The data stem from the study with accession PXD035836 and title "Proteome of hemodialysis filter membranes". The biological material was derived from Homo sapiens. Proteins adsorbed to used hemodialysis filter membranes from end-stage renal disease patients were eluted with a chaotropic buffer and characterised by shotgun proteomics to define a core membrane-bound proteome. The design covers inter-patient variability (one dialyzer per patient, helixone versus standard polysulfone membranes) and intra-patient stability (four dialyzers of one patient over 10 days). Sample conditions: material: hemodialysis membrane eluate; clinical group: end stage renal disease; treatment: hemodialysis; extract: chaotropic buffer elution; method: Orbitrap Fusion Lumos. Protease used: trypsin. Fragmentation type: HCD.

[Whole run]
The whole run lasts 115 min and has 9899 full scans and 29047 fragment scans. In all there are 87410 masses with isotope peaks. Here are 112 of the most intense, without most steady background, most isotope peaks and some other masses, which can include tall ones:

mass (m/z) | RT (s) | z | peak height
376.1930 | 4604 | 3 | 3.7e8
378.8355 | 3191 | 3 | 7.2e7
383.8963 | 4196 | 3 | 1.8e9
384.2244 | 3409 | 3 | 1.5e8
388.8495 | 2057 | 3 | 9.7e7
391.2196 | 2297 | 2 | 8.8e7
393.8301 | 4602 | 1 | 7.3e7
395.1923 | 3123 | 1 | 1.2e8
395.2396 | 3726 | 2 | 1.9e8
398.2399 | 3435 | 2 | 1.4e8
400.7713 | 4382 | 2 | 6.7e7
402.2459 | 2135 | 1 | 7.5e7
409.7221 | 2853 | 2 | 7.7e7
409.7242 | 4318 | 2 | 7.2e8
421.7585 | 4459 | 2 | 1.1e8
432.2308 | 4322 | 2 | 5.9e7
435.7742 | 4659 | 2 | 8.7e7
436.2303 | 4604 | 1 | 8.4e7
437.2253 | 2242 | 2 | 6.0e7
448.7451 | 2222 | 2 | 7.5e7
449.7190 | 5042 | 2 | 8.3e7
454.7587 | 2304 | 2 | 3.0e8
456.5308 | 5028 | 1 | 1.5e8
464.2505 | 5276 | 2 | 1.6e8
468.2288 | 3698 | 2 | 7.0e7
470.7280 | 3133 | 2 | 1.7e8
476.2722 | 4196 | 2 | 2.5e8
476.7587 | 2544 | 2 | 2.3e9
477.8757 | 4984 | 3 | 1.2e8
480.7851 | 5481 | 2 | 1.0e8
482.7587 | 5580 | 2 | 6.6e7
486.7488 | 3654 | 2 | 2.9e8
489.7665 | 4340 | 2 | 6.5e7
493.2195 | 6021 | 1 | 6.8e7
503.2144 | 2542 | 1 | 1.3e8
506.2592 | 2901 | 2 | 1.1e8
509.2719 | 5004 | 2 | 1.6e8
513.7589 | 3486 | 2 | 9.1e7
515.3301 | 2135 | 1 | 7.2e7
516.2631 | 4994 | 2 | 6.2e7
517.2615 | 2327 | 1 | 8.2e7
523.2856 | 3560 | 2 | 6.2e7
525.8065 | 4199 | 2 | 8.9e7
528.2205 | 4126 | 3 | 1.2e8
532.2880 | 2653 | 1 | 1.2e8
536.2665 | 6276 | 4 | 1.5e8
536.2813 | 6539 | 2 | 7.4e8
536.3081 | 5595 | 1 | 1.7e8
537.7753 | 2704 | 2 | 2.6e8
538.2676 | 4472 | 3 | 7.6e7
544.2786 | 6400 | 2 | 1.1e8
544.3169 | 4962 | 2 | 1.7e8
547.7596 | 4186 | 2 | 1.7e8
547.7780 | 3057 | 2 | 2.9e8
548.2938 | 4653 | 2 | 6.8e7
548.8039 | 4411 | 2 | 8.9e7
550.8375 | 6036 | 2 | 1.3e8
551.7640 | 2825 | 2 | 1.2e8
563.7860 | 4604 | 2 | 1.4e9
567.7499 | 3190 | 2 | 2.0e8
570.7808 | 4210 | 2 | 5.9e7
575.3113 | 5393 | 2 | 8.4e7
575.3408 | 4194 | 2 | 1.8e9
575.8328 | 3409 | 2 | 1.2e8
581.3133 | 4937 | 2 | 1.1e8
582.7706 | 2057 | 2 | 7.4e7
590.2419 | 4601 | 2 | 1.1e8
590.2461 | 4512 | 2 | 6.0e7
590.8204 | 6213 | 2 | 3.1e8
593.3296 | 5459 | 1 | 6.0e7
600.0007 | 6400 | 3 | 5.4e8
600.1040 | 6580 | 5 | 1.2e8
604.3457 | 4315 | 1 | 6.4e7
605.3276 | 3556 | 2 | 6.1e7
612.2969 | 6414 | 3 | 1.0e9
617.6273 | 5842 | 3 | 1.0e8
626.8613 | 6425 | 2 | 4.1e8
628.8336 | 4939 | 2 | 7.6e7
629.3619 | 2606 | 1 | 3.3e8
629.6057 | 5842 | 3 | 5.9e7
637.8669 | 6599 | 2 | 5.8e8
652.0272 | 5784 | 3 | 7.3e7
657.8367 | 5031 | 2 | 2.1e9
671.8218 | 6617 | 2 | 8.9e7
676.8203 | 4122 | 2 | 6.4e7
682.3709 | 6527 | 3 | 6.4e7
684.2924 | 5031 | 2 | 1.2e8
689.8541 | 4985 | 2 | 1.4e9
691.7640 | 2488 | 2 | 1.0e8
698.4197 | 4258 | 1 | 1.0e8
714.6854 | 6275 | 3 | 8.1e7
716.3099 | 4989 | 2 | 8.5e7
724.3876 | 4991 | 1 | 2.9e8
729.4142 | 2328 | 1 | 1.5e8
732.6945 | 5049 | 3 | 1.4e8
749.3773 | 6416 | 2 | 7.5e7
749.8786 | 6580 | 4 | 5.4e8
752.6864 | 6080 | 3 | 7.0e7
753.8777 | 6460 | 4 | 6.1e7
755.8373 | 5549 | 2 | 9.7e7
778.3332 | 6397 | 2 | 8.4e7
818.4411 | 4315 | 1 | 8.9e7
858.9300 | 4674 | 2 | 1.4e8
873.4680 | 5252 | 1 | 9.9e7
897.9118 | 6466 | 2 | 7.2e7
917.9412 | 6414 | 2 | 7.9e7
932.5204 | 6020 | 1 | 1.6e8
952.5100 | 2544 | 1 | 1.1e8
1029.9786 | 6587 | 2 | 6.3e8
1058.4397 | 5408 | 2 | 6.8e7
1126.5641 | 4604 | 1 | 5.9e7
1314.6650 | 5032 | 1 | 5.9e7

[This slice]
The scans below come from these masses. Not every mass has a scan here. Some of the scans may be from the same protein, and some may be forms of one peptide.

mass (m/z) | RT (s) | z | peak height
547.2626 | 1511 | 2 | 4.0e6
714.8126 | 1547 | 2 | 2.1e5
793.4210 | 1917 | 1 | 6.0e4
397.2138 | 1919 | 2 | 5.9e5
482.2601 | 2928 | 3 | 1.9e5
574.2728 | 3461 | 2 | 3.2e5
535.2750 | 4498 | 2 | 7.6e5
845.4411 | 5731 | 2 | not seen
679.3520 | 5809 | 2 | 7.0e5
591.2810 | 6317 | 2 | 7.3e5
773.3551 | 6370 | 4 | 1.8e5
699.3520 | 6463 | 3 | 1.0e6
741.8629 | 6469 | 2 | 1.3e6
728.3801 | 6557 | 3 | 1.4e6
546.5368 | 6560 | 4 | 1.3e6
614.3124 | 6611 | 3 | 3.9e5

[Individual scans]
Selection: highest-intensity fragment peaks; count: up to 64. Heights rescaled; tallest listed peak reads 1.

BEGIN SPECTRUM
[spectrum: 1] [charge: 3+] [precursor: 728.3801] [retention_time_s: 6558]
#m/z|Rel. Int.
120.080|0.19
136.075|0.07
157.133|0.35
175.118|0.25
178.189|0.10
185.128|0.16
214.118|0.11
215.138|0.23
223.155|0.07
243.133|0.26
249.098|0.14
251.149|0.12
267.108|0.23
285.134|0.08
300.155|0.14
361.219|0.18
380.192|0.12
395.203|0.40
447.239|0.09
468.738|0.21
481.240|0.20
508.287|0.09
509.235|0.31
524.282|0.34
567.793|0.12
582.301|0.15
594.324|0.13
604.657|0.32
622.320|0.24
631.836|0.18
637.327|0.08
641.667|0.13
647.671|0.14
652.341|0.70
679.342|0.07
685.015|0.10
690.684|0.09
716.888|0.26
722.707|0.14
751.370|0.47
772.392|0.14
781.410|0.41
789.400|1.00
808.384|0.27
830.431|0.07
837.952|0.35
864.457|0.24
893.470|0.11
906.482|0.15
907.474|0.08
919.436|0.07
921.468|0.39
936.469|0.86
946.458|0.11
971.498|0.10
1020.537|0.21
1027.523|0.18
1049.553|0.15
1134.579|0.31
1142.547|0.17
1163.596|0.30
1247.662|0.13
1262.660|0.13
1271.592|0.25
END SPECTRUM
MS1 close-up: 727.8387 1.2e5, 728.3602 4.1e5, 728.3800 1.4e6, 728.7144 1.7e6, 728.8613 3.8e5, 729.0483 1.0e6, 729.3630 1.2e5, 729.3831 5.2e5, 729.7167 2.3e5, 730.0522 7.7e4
Match: LEEHLEGIVNIFHQYSVR
Certainty: 0.99
Protein: Protein S100-A12 (S100A12, P80511)
Fragment assignments: y1 175.118, y3 361.219, y4 524.282, y5 652.341, y6 789.400, y6(2+) 395.203, y7 936.469, y7(2+) 468.738, y8 1049.553, y9 1163.596, y9(2+) 582.301, y10 1262.660, y10(2+) 631.836, y12(2+) 716.888, y13(2+) 781.410, y14(2+) 837.952, y15(2+) 906.482, y15(3+) 604.657, y16(3+) 647.671, y17(3+) 690.684, b2 243.133, b4 509.235, b5 622.320, b7 808.384, b8 921.468, b9 1020.537, b10 1134.579, b10(2+) 567.793, b11 1247.662, b14(2+) 830.431, y7-NH3 919.436, a2 215.138, a4 481.240, a5 594.324, a8 893.470, parent-NH3(3+) 722.707, internal VN 214.118, internal HL-CO 223.155, internal EH-H2O 249.098, internal HL 251.149, internal EH 267.108, internal FH 285.134, internal LEG 300.155, internal EHL 380.192, imm. F 120.080, imm. Y 136.075

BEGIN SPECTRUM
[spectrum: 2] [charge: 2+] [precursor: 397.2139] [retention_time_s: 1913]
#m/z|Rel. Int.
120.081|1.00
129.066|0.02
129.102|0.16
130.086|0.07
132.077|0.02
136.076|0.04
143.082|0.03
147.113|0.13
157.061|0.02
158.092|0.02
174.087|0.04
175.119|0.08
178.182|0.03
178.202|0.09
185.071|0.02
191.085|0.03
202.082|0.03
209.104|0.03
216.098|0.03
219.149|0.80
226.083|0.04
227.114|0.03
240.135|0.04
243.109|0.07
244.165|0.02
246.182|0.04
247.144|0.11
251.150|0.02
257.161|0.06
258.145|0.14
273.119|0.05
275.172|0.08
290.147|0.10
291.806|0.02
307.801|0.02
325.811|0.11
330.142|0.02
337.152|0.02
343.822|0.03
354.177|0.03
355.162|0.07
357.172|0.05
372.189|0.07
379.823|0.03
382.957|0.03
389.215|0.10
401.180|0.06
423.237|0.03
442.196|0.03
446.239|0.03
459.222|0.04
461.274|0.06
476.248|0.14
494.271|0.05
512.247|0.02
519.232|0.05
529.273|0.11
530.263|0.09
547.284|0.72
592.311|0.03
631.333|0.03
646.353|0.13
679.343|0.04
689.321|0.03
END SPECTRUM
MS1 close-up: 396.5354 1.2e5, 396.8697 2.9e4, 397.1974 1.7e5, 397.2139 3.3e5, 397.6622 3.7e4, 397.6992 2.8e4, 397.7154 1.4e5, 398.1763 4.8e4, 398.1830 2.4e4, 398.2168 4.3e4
Match: FVASNQK
Certainty: 0.99
Protein: Leukocyte surface antigen CD47 (CD47, Q08722)
Fragment assignments: y1 147.113, y2 275.172, y3 389.215, y4 476.248, y5 547.284, y6 646.353, b2 247.144, y1-H2O 129.102, y1-NH3 130.086, y2-H2O 257.161, y2-NH3 258.145, y3-NH3 372.189, y4-NH3 459.222, y5-H2O 529.273, a2 219.149, internal SN-CO 174.087, internal SN 202.082, internal NQ 243.109, internal ASN 273.119, internal SNQ 330.142, internal ASNQ 401.180, imm. F 120.081

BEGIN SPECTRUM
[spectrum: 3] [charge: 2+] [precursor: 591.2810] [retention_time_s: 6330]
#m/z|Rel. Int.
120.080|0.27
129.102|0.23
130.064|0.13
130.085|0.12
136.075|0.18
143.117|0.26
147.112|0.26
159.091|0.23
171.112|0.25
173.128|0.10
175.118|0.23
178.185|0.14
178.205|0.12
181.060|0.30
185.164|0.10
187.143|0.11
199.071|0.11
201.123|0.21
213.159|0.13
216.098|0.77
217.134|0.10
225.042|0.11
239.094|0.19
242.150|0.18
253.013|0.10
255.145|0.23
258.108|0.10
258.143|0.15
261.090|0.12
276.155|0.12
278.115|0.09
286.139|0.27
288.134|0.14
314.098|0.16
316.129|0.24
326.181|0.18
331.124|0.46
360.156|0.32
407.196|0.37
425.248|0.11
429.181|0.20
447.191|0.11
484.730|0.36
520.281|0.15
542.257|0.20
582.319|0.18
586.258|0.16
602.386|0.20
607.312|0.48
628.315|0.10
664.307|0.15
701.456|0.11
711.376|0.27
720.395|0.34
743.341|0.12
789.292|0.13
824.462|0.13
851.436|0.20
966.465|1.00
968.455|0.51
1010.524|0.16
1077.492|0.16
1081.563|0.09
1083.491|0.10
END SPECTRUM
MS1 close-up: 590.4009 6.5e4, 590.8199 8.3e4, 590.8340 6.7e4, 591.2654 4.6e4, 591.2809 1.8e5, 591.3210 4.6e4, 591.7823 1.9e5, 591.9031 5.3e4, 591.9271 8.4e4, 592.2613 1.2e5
Match: SQDMLSIMEK
Certainty: 0.99
Protein: Plasma protease C1 inhibitor (SERPING1, P05155)
Fragment assignments: y1 147.112, y2 276.155, y3 407.196, y4 520.281, y5 607.312, y6 720.395, y7 851.436, y8 966.465, b2 216.098, b3 331.124, y1-H2O 129.102, y1-NH3 130.085, y2-H2O 258.143, y9-NH3 1077.492, b2-NH3 199.071, b3-NH3 314.098, internal DML 360.156, internal DMLS 447.191

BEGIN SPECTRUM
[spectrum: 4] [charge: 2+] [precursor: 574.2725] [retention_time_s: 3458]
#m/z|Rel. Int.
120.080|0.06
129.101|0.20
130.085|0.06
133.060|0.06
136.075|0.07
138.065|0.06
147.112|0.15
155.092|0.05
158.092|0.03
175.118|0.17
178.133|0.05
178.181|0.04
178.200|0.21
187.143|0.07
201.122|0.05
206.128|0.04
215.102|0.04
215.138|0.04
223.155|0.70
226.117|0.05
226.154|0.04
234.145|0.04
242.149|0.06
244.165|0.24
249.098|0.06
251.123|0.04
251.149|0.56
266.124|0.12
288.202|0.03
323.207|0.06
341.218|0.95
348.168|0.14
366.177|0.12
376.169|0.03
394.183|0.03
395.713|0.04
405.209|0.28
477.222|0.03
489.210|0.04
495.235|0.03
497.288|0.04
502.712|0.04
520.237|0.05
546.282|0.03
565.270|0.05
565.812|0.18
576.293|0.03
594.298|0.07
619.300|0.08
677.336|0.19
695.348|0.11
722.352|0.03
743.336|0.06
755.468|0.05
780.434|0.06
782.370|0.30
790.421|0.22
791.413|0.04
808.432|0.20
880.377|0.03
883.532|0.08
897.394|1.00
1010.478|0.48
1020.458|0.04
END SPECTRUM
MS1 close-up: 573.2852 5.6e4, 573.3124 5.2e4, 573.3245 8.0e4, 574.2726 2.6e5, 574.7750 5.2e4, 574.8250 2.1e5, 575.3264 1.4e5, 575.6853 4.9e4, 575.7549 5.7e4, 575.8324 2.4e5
Match: HLDYVDTER
Certainty: 0.99
Protein: Exportin-1 (XPO1, O14980)
Fragment assignments: y1 175.118, y3 405.209, y4 520.237, y5 619.300, y6 782.370, y7 897.394, y8 1010.478, b2 251.149, b3 366.177, b6 743.336, y1-NH3 158.092, b3-H2O 348.168, a2 223.155, parent-H2O(2+) 565.270, internal VD 215.102, imm. Y 136.075

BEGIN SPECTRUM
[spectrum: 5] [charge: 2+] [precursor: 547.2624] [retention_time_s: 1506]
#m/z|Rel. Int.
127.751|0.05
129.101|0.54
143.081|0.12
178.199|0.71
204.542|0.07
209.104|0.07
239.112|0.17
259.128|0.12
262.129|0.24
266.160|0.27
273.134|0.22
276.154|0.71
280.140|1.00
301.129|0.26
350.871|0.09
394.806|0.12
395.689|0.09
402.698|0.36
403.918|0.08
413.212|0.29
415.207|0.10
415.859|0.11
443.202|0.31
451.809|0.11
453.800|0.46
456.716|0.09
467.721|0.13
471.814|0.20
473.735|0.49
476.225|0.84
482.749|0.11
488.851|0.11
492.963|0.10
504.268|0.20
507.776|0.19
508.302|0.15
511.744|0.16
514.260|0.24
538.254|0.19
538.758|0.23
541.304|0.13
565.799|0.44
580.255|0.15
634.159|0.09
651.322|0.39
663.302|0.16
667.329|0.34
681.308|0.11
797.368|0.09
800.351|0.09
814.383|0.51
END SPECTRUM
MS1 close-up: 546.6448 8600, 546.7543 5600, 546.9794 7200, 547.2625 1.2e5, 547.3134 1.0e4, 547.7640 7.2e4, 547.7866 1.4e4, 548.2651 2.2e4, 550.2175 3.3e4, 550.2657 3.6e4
Match: AAHYHTHKE
Certainty: 0.99
Protein: Protein S100-A12 (S100A12, P80511)
Fragment assignments: y2 276.154, y3 413.212, y4 514.260, y5 651.322, y6 814.383, y7(2+) 476.225, y8(2+) 511.744, b2 143.081, b3 280.140, b4 443.202, b5 580.255, b6 681.308, b8(2+) 473.735, y2-NH3 259.128, b3-H2O 262.129, b6-H2O 663.302, b7-H2O 800.351, a4 415.207, parent-H2O(2+) 538.254, internal AH 209.104, internal HT 239.112, internal HK 266.160, internal HY-CO 273.134, internal HY 301.129, internal HTHK 504.268, parent-H2O(2+) 13C 538.758

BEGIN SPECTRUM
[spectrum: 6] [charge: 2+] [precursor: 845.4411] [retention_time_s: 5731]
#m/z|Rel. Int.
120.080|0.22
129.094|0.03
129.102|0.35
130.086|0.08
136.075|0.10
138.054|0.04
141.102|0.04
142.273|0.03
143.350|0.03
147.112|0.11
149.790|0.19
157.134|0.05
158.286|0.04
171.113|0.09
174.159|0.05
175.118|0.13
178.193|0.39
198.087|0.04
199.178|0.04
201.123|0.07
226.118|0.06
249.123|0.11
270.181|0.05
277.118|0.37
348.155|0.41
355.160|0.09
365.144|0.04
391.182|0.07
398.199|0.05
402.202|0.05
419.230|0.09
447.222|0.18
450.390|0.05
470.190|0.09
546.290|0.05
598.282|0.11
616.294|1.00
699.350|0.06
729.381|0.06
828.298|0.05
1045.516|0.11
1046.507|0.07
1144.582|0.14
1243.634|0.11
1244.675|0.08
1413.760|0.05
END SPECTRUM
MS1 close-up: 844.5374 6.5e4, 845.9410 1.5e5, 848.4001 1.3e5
Match: FEAVVVTNTIPQEDK
Certainty: 0.99
Protein: Ribose-phosphate pyrophosphokinase 1 (PRPS1, P60891) (or a close relative)
Fragment assignments: y1 147.112, y3 391.182, y5 616.294, y6 729.381, y9 1045.516, y10 1144.582, y11 1243.634, y13 1413.760, b2 277.118, b3 348.155, b4 447.222, b5 546.290, y1-H2O 129.102, y1-NH3 130.086, y5-H2O 598.282, a2 249.123, a4 419.230, internal AV 171.113, internal VT 201.123, internal PQ 226.118, internal AVV 270.181, internal PQE 355.160, internal PQED 470.190, imm. F 120.080

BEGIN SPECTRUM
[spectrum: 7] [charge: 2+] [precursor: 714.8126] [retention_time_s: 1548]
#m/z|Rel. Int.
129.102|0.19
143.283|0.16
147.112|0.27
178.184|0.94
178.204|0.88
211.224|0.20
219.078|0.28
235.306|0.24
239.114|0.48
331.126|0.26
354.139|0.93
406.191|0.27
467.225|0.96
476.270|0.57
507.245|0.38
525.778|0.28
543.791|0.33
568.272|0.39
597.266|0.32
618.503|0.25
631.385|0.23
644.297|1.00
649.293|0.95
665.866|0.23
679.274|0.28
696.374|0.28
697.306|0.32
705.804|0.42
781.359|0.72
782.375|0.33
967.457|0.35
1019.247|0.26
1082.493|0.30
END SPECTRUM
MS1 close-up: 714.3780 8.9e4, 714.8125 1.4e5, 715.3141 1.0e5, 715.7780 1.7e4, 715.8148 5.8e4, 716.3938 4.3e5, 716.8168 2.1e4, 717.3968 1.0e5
Match: MSQDSVHHTSGDK
Certainty: 0.99
Protein: Src kinase-associated phosphoprotein 2 (SKAP2, O75563)
Fragment assignments: y1 147.112, y4 406.191, y5 507.245, y6 644.297, y7 781.359, y9 967.457, y10 1082.493, y12(2+) 649.293, b2 219.078, y1-H2O 129.102, y11-NH3(2+) 597.266, parent-H2O(2+) 705.804, internal SQD 331.126

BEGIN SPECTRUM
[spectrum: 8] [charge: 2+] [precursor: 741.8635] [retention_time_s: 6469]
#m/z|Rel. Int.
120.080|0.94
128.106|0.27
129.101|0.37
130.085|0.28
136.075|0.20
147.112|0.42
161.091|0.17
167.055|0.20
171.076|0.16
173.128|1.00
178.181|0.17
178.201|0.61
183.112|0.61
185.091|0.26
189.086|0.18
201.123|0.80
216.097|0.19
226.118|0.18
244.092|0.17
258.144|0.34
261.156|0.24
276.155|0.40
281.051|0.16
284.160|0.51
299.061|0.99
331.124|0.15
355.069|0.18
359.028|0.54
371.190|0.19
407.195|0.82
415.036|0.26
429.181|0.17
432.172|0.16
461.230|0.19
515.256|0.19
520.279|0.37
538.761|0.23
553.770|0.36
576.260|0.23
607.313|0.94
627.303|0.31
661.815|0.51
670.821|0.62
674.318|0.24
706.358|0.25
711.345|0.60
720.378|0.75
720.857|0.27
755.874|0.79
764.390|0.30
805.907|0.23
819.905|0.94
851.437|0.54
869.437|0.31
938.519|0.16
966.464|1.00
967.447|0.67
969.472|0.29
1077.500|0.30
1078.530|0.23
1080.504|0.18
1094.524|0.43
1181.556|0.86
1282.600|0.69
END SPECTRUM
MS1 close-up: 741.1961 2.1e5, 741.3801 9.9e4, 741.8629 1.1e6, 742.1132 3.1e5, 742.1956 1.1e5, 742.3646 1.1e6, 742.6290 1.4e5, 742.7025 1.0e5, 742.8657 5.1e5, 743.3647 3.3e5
Relative to scan 3, this peptide measures about 301.17 Da heavier. Recurring here: that scan's y1, y2, y3, y4, y5, y7 and y8.
Match: VTTSQDMLSIMEK
Certainty: 0.99
Protein: Plasma protease C1 inhibitor (SERPING1, P05155)
Fragment assignments: y1 147.112, y2 276.155, y3 407.195, y4 520.279, y5 607.313, y7 851.437, y8 966.464, y9 1094.524, y10 1181.556, y11 1282.600, b2 201.123, y1-H2O 129.101, y1-NH3 130.085, y2-H2O 258.144, y9-NH3 1077.500, y9-H2O(2+) 538.761, b2-H2O 183.112, b3-H2O 284.160, b4-H2O 371.190, a2 173.128, internal TS-CO 161.091, internal TS-H2O 171.076, internal TS 189.086, internal SQ 216.097, internal QD 244.092, internal SQD 331.124, internal TSQD 432.172

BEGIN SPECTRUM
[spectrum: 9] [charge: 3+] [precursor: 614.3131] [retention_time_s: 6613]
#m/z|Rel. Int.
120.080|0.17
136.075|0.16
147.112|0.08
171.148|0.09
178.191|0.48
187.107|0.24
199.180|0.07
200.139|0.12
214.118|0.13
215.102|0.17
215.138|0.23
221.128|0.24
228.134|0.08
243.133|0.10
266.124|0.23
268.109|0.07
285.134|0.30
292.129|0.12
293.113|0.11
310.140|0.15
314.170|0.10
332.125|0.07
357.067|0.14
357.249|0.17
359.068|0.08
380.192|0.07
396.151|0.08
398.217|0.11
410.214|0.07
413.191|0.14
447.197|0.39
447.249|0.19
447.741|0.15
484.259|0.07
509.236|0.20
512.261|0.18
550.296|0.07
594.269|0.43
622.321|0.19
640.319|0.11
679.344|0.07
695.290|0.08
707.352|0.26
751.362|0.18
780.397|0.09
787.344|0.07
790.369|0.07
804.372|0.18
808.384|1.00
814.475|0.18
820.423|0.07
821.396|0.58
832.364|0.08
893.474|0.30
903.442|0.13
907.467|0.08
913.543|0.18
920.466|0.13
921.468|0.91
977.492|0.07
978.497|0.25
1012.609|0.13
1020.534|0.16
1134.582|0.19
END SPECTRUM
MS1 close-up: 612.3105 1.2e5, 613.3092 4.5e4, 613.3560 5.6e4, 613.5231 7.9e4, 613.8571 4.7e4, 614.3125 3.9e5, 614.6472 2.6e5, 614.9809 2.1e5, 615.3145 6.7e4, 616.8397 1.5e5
Against scan 1, this peptide measures about 342.20 Da lighter. The peaks in common include that scan's b2, b4, b5, b7, b8, b9 and b10. Moved by the same mass: scan 1's y5 to 310.140 (y2 here), y6 to 447.197 (y3 here), y7 to 594.269 (y4 here), y8 to 707.352 (y5 here), y9 to 821.396 (y6 here).
Match: LEEHLEGIVNIFHQY
Certainty: 0.99
Protein: Protein S100-A12 (S100A12, P80511)
Fragment assignments: y2 310.140, y3 447.197, y4 594.269, y5 707.352, y6 821.396, y7 920.466, b2 243.133, b4 509.236, b5 622.321, b6 751.362, b7 808.384, b8 921.468, b9 1020.534, b10 1134.582, y2-H2O 292.129, y2-NH3 293.113, y6-NH3 804.372, b7-H2O 790.369, a2 215.138, a8 893.474, internal NI-CO 200.139, internal VN 214.118, internal NI 228.134, internal HQ 266.124, internal FH 285.134, internal EHL 380.192, internal EEH 396.151, internal IFH 398.217, internal FHQ 413.191, internal NIFH 512.261, imm. F 120.080, imm. Y 136.075

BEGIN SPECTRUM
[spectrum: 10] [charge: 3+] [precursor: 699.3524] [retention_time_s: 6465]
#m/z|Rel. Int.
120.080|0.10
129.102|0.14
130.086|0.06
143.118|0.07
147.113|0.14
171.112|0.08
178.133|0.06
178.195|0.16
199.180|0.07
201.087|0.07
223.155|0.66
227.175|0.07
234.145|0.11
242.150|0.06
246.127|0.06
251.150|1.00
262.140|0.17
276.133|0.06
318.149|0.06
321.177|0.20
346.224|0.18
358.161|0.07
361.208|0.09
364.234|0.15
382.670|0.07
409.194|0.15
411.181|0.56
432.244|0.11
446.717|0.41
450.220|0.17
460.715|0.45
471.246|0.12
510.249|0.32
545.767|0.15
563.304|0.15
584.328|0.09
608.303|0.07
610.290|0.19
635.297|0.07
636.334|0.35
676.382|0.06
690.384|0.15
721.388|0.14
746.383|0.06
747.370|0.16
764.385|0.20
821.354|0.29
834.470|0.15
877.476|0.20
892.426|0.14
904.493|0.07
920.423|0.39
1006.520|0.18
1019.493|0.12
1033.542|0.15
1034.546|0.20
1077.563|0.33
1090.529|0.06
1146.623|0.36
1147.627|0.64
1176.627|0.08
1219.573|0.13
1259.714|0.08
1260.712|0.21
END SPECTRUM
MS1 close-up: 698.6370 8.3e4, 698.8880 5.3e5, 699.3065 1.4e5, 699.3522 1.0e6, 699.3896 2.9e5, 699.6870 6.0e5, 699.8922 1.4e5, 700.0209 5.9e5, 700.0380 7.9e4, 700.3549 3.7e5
Match: DRHPEEGVVAELQGFAVDK
Certainty: 0.99
Protein: CKLF-like MARVEL transmembrane domain-containing protein 5 (CMTM5, Q96DZ9)
Fragment assignments: y1 147.113, y2 262.140, y3 361.208, y4 432.244, y6 636.334, y8 877.476, y9 1006.520, y10 1077.563, y11 1176.627, b3 409.194, b5(2+) 318.149, b6(2+) 382.670, b7 821.354, b7(2+) 411.181, b8 920.423, b8(2+) 460.715, b9 1019.493, b9(2+) 510.249, b10 1090.529, b10(2+) 545.767, b11 1219.573, b11(2+) 610.290, y1-H2O 129.102, y1-NH3 130.086, y7-H2O 746.383, y7-NH3 747.370, a8 892.426, internal VA-CO 143.118, internal VA 171.112, internal AE 201.087, internal LQ 242.150, internal GFA 276.133, imm. F 120.080
Likely co-fragmented peptide: HLIEDLIIESSK, charge 2, m/z 698.89; its peaks: y2 234.145, b2 251.150, y3 321.177, b3 364.234, y4 450.220, y5 563.304, b5 608.303, b6 721.388, b7 834.470, y9 1033.542, y10 1146.623, y11 1259.714

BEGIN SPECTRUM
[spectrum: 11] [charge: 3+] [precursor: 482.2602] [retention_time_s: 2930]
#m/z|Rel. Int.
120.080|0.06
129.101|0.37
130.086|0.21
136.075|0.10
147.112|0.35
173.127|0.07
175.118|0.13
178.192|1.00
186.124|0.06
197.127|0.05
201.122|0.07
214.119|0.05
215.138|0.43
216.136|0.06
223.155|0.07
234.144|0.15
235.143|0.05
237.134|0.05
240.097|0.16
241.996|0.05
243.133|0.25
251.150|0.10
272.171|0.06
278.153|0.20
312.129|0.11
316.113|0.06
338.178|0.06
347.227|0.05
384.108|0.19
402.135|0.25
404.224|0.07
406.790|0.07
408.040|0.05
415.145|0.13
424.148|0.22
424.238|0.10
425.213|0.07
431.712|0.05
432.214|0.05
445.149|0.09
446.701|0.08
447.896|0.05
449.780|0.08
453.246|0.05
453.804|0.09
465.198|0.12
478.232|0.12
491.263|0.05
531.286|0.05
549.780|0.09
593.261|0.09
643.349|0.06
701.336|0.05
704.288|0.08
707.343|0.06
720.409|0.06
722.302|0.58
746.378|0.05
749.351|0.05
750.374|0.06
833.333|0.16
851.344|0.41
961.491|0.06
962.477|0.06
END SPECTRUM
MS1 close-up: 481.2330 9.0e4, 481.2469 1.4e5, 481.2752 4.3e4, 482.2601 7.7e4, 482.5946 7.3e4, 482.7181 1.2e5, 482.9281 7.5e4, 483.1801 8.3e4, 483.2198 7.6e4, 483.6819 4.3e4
Match: SSHINSVHVHISK
Certainty: 0.99
Protein: Bactericidal permeability-increasing protein (BPI, P17213)
Fragment assignments: y1 147.112, y2 234.144, y3 347.227, y6 720.409, y11(3+) 424.238, y12(3+) 453.246, b3 312.129, b4 425.213, b8(2+) 431.712, b9 961.491, b10(2+) 549.780, y1-H2O 129.101, y1-NH3 130.086, y2-H2O 216.136, b7-H2O 707.343, b8(2+) 13C 432.214

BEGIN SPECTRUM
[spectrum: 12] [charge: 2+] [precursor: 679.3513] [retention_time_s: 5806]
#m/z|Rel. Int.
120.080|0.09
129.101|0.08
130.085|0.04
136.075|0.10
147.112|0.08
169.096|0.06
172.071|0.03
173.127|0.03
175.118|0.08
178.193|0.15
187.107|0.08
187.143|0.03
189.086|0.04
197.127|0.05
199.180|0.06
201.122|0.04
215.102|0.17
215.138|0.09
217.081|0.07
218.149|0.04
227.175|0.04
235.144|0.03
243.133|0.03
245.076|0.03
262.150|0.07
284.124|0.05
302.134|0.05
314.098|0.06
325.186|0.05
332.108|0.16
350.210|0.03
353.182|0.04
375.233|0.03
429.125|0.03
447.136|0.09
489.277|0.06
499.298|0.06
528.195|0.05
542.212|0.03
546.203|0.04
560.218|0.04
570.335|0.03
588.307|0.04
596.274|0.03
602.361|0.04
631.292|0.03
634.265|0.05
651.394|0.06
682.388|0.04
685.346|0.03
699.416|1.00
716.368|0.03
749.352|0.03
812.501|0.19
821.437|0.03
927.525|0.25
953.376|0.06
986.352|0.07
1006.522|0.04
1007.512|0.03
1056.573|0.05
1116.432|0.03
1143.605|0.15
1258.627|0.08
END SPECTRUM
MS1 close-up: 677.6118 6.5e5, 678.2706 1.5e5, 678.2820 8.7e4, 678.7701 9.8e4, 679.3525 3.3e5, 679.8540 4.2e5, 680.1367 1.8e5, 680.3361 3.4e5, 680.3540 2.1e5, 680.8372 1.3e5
Match: VDSEDLPLNISR
Certainty: 0.99
Protein: Heat shock protein HSP 90-alpha (HSP90AA1, P07900) (or a close relative)
Fragment assignments: y1 175.118, y2 262.150, y3 375.233, y4 489.277, y5 602.361, y6 699.416, y6(2+) 350.210, y7 812.501, y8 927.525, y9 1056.573, y10 1143.605, y11 1258.627, b2 215.102, b3 302.134, b5 546.203, y6-NH3 682.388, b3-H2O 284.124, b5-H2O 528.195, a2 187.107, internal IS-CO 173.127, internal SE-CO 189.086, internal IS 201.122, internal SE 217.081, internal ED 245.076, internal DSE-H2O 314.098, internal PLN 325.186, internal DSE 332.108, internal DSED 447.136

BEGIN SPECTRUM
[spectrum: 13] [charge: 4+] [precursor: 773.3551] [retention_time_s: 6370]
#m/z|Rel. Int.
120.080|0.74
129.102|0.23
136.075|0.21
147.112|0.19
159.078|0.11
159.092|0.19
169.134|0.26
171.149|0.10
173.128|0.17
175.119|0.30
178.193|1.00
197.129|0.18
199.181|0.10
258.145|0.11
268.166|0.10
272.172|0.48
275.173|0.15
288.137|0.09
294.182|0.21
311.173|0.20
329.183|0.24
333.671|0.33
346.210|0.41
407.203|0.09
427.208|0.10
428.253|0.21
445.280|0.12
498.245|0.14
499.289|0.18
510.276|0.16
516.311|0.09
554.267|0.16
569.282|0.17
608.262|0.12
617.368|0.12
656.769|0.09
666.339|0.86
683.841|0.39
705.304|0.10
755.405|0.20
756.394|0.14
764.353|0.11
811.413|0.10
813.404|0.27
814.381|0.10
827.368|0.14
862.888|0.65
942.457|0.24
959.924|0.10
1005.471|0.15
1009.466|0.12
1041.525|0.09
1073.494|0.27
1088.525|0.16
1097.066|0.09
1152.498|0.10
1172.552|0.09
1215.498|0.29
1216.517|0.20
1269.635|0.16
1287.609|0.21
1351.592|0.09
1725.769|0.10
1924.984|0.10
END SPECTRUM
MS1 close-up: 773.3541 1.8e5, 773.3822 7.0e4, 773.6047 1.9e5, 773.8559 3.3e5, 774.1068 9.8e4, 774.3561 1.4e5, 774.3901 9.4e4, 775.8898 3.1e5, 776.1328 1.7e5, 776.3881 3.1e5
Match: GEFYSENHHNPPPFAPPVMEFPAAHDR
Certainty: 0.99
Protein: Bactericidal permeability-increasing protein (BPI, P17213)
Fragment assignments: y1 175.119, y3 427.208, y4 498.245, y5 569.282, y6 666.339, y6(2+) 333.671, y7 813.404, y7(2+) 407.203, y8 942.457, y9 1073.494, y10 1172.552, y11 1269.635, y12(2+) 683.841, b10 1215.498, b11(2+) 656.769, b12(2+) 705.304, b14(2+) 827.368, b15(2+) 862.888, b17(2+) 959.924, b18(2+) 1009.466, a2 159.078, internal PV-CO 169.134, internal PV 197.129, internal PPV 294.182, internal PPPFA 510.276, internal PPVME 554.267, imm. F 120.080, imm. Y 136.075

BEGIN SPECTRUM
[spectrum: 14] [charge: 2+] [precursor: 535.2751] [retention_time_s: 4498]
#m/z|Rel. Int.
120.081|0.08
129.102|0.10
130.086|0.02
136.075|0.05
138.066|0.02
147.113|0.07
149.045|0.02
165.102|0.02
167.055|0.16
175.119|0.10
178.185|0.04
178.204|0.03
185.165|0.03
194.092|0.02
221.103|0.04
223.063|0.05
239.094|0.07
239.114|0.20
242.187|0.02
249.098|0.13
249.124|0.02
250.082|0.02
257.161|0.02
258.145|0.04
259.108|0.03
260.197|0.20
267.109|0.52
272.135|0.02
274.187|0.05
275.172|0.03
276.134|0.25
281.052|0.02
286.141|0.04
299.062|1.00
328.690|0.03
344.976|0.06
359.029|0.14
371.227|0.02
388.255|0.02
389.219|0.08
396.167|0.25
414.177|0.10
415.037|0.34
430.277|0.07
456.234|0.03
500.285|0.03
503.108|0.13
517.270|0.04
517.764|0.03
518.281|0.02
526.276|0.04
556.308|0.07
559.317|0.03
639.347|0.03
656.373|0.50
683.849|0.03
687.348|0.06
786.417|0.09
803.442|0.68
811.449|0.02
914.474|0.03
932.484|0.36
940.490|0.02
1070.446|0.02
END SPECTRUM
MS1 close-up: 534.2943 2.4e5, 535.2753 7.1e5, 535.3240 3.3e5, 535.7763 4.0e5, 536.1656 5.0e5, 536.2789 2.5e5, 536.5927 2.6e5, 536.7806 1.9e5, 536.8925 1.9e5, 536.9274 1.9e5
Match: HEFPELAAR
Certainty: 0.99
Protein: Protein unc-13 homolog D (UNC13D, Q70J99)
Fragment assignments: y1 175.119, y4 430.277, y5 559.317, y6 656.373, y6(2+) 328.690, y7 803.442, y8 932.484, b2 267.109, b3 414.177, y6-NH3 639.347, y7-NH3 786.417, y8-H2O 914.474, b2-H2O 249.098, b3-H2O 396.167, a2 239.114, imm. F 120.081

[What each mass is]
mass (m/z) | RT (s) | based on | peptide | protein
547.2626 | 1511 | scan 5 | AAHYHTHKE | S100A12
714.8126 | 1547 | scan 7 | MSQDSVHHTSGDK | SKAP2
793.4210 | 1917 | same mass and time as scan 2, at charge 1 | FVASNQK | CD47
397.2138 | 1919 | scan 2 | FVASNQK | CD47
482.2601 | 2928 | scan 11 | SSHINSVHVHISK | BPI
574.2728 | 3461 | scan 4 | HLDYVDTER | XPO1
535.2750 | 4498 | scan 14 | HEFPELAAR | UNC13D
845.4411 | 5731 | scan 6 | FEAVVVTNTIPQEDK | PRPS1 (or a close relative)
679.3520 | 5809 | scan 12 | VDSEDLPLNISR | HSP90AA1 (or a close relative)
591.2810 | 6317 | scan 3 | SQDMLSIMEK | SERPING1
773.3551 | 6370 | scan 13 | GEFYSENHHNPPPFAPPVMEFPAAHDR | BPI
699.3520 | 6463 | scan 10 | DRHPEEGVVAELQGFAVDK | CMTM5
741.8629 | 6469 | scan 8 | VTTSQDMLSIMEK | SERPING1
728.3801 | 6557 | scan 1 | LEEHLEGIVNIFHQYSVR | S100A12
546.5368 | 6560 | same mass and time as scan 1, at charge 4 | LEEHLEGIVNIFHQYSVR | S100A12
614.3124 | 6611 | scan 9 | LEEHLEGIVNIFHQY | S100A12

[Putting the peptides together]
- Scans 1, 5 and 9: 3 peptides of Protein S100-A12 (S100A12, P80511). These scans cover residues 4-21 and 84-92 of its 92 residues.
- Scans 3 and 8: 2 peptides of Plasma protease C1 inhibitor (SERPING1, P05155). These scans cover residues 403-415 of its 500 residues.
- Scans 11 and 13: 2 peptides of Bactericidal permeability-increasing protein (BPI, P17213). These scans cover residues 167-179 and 257-283 of its 487 residues.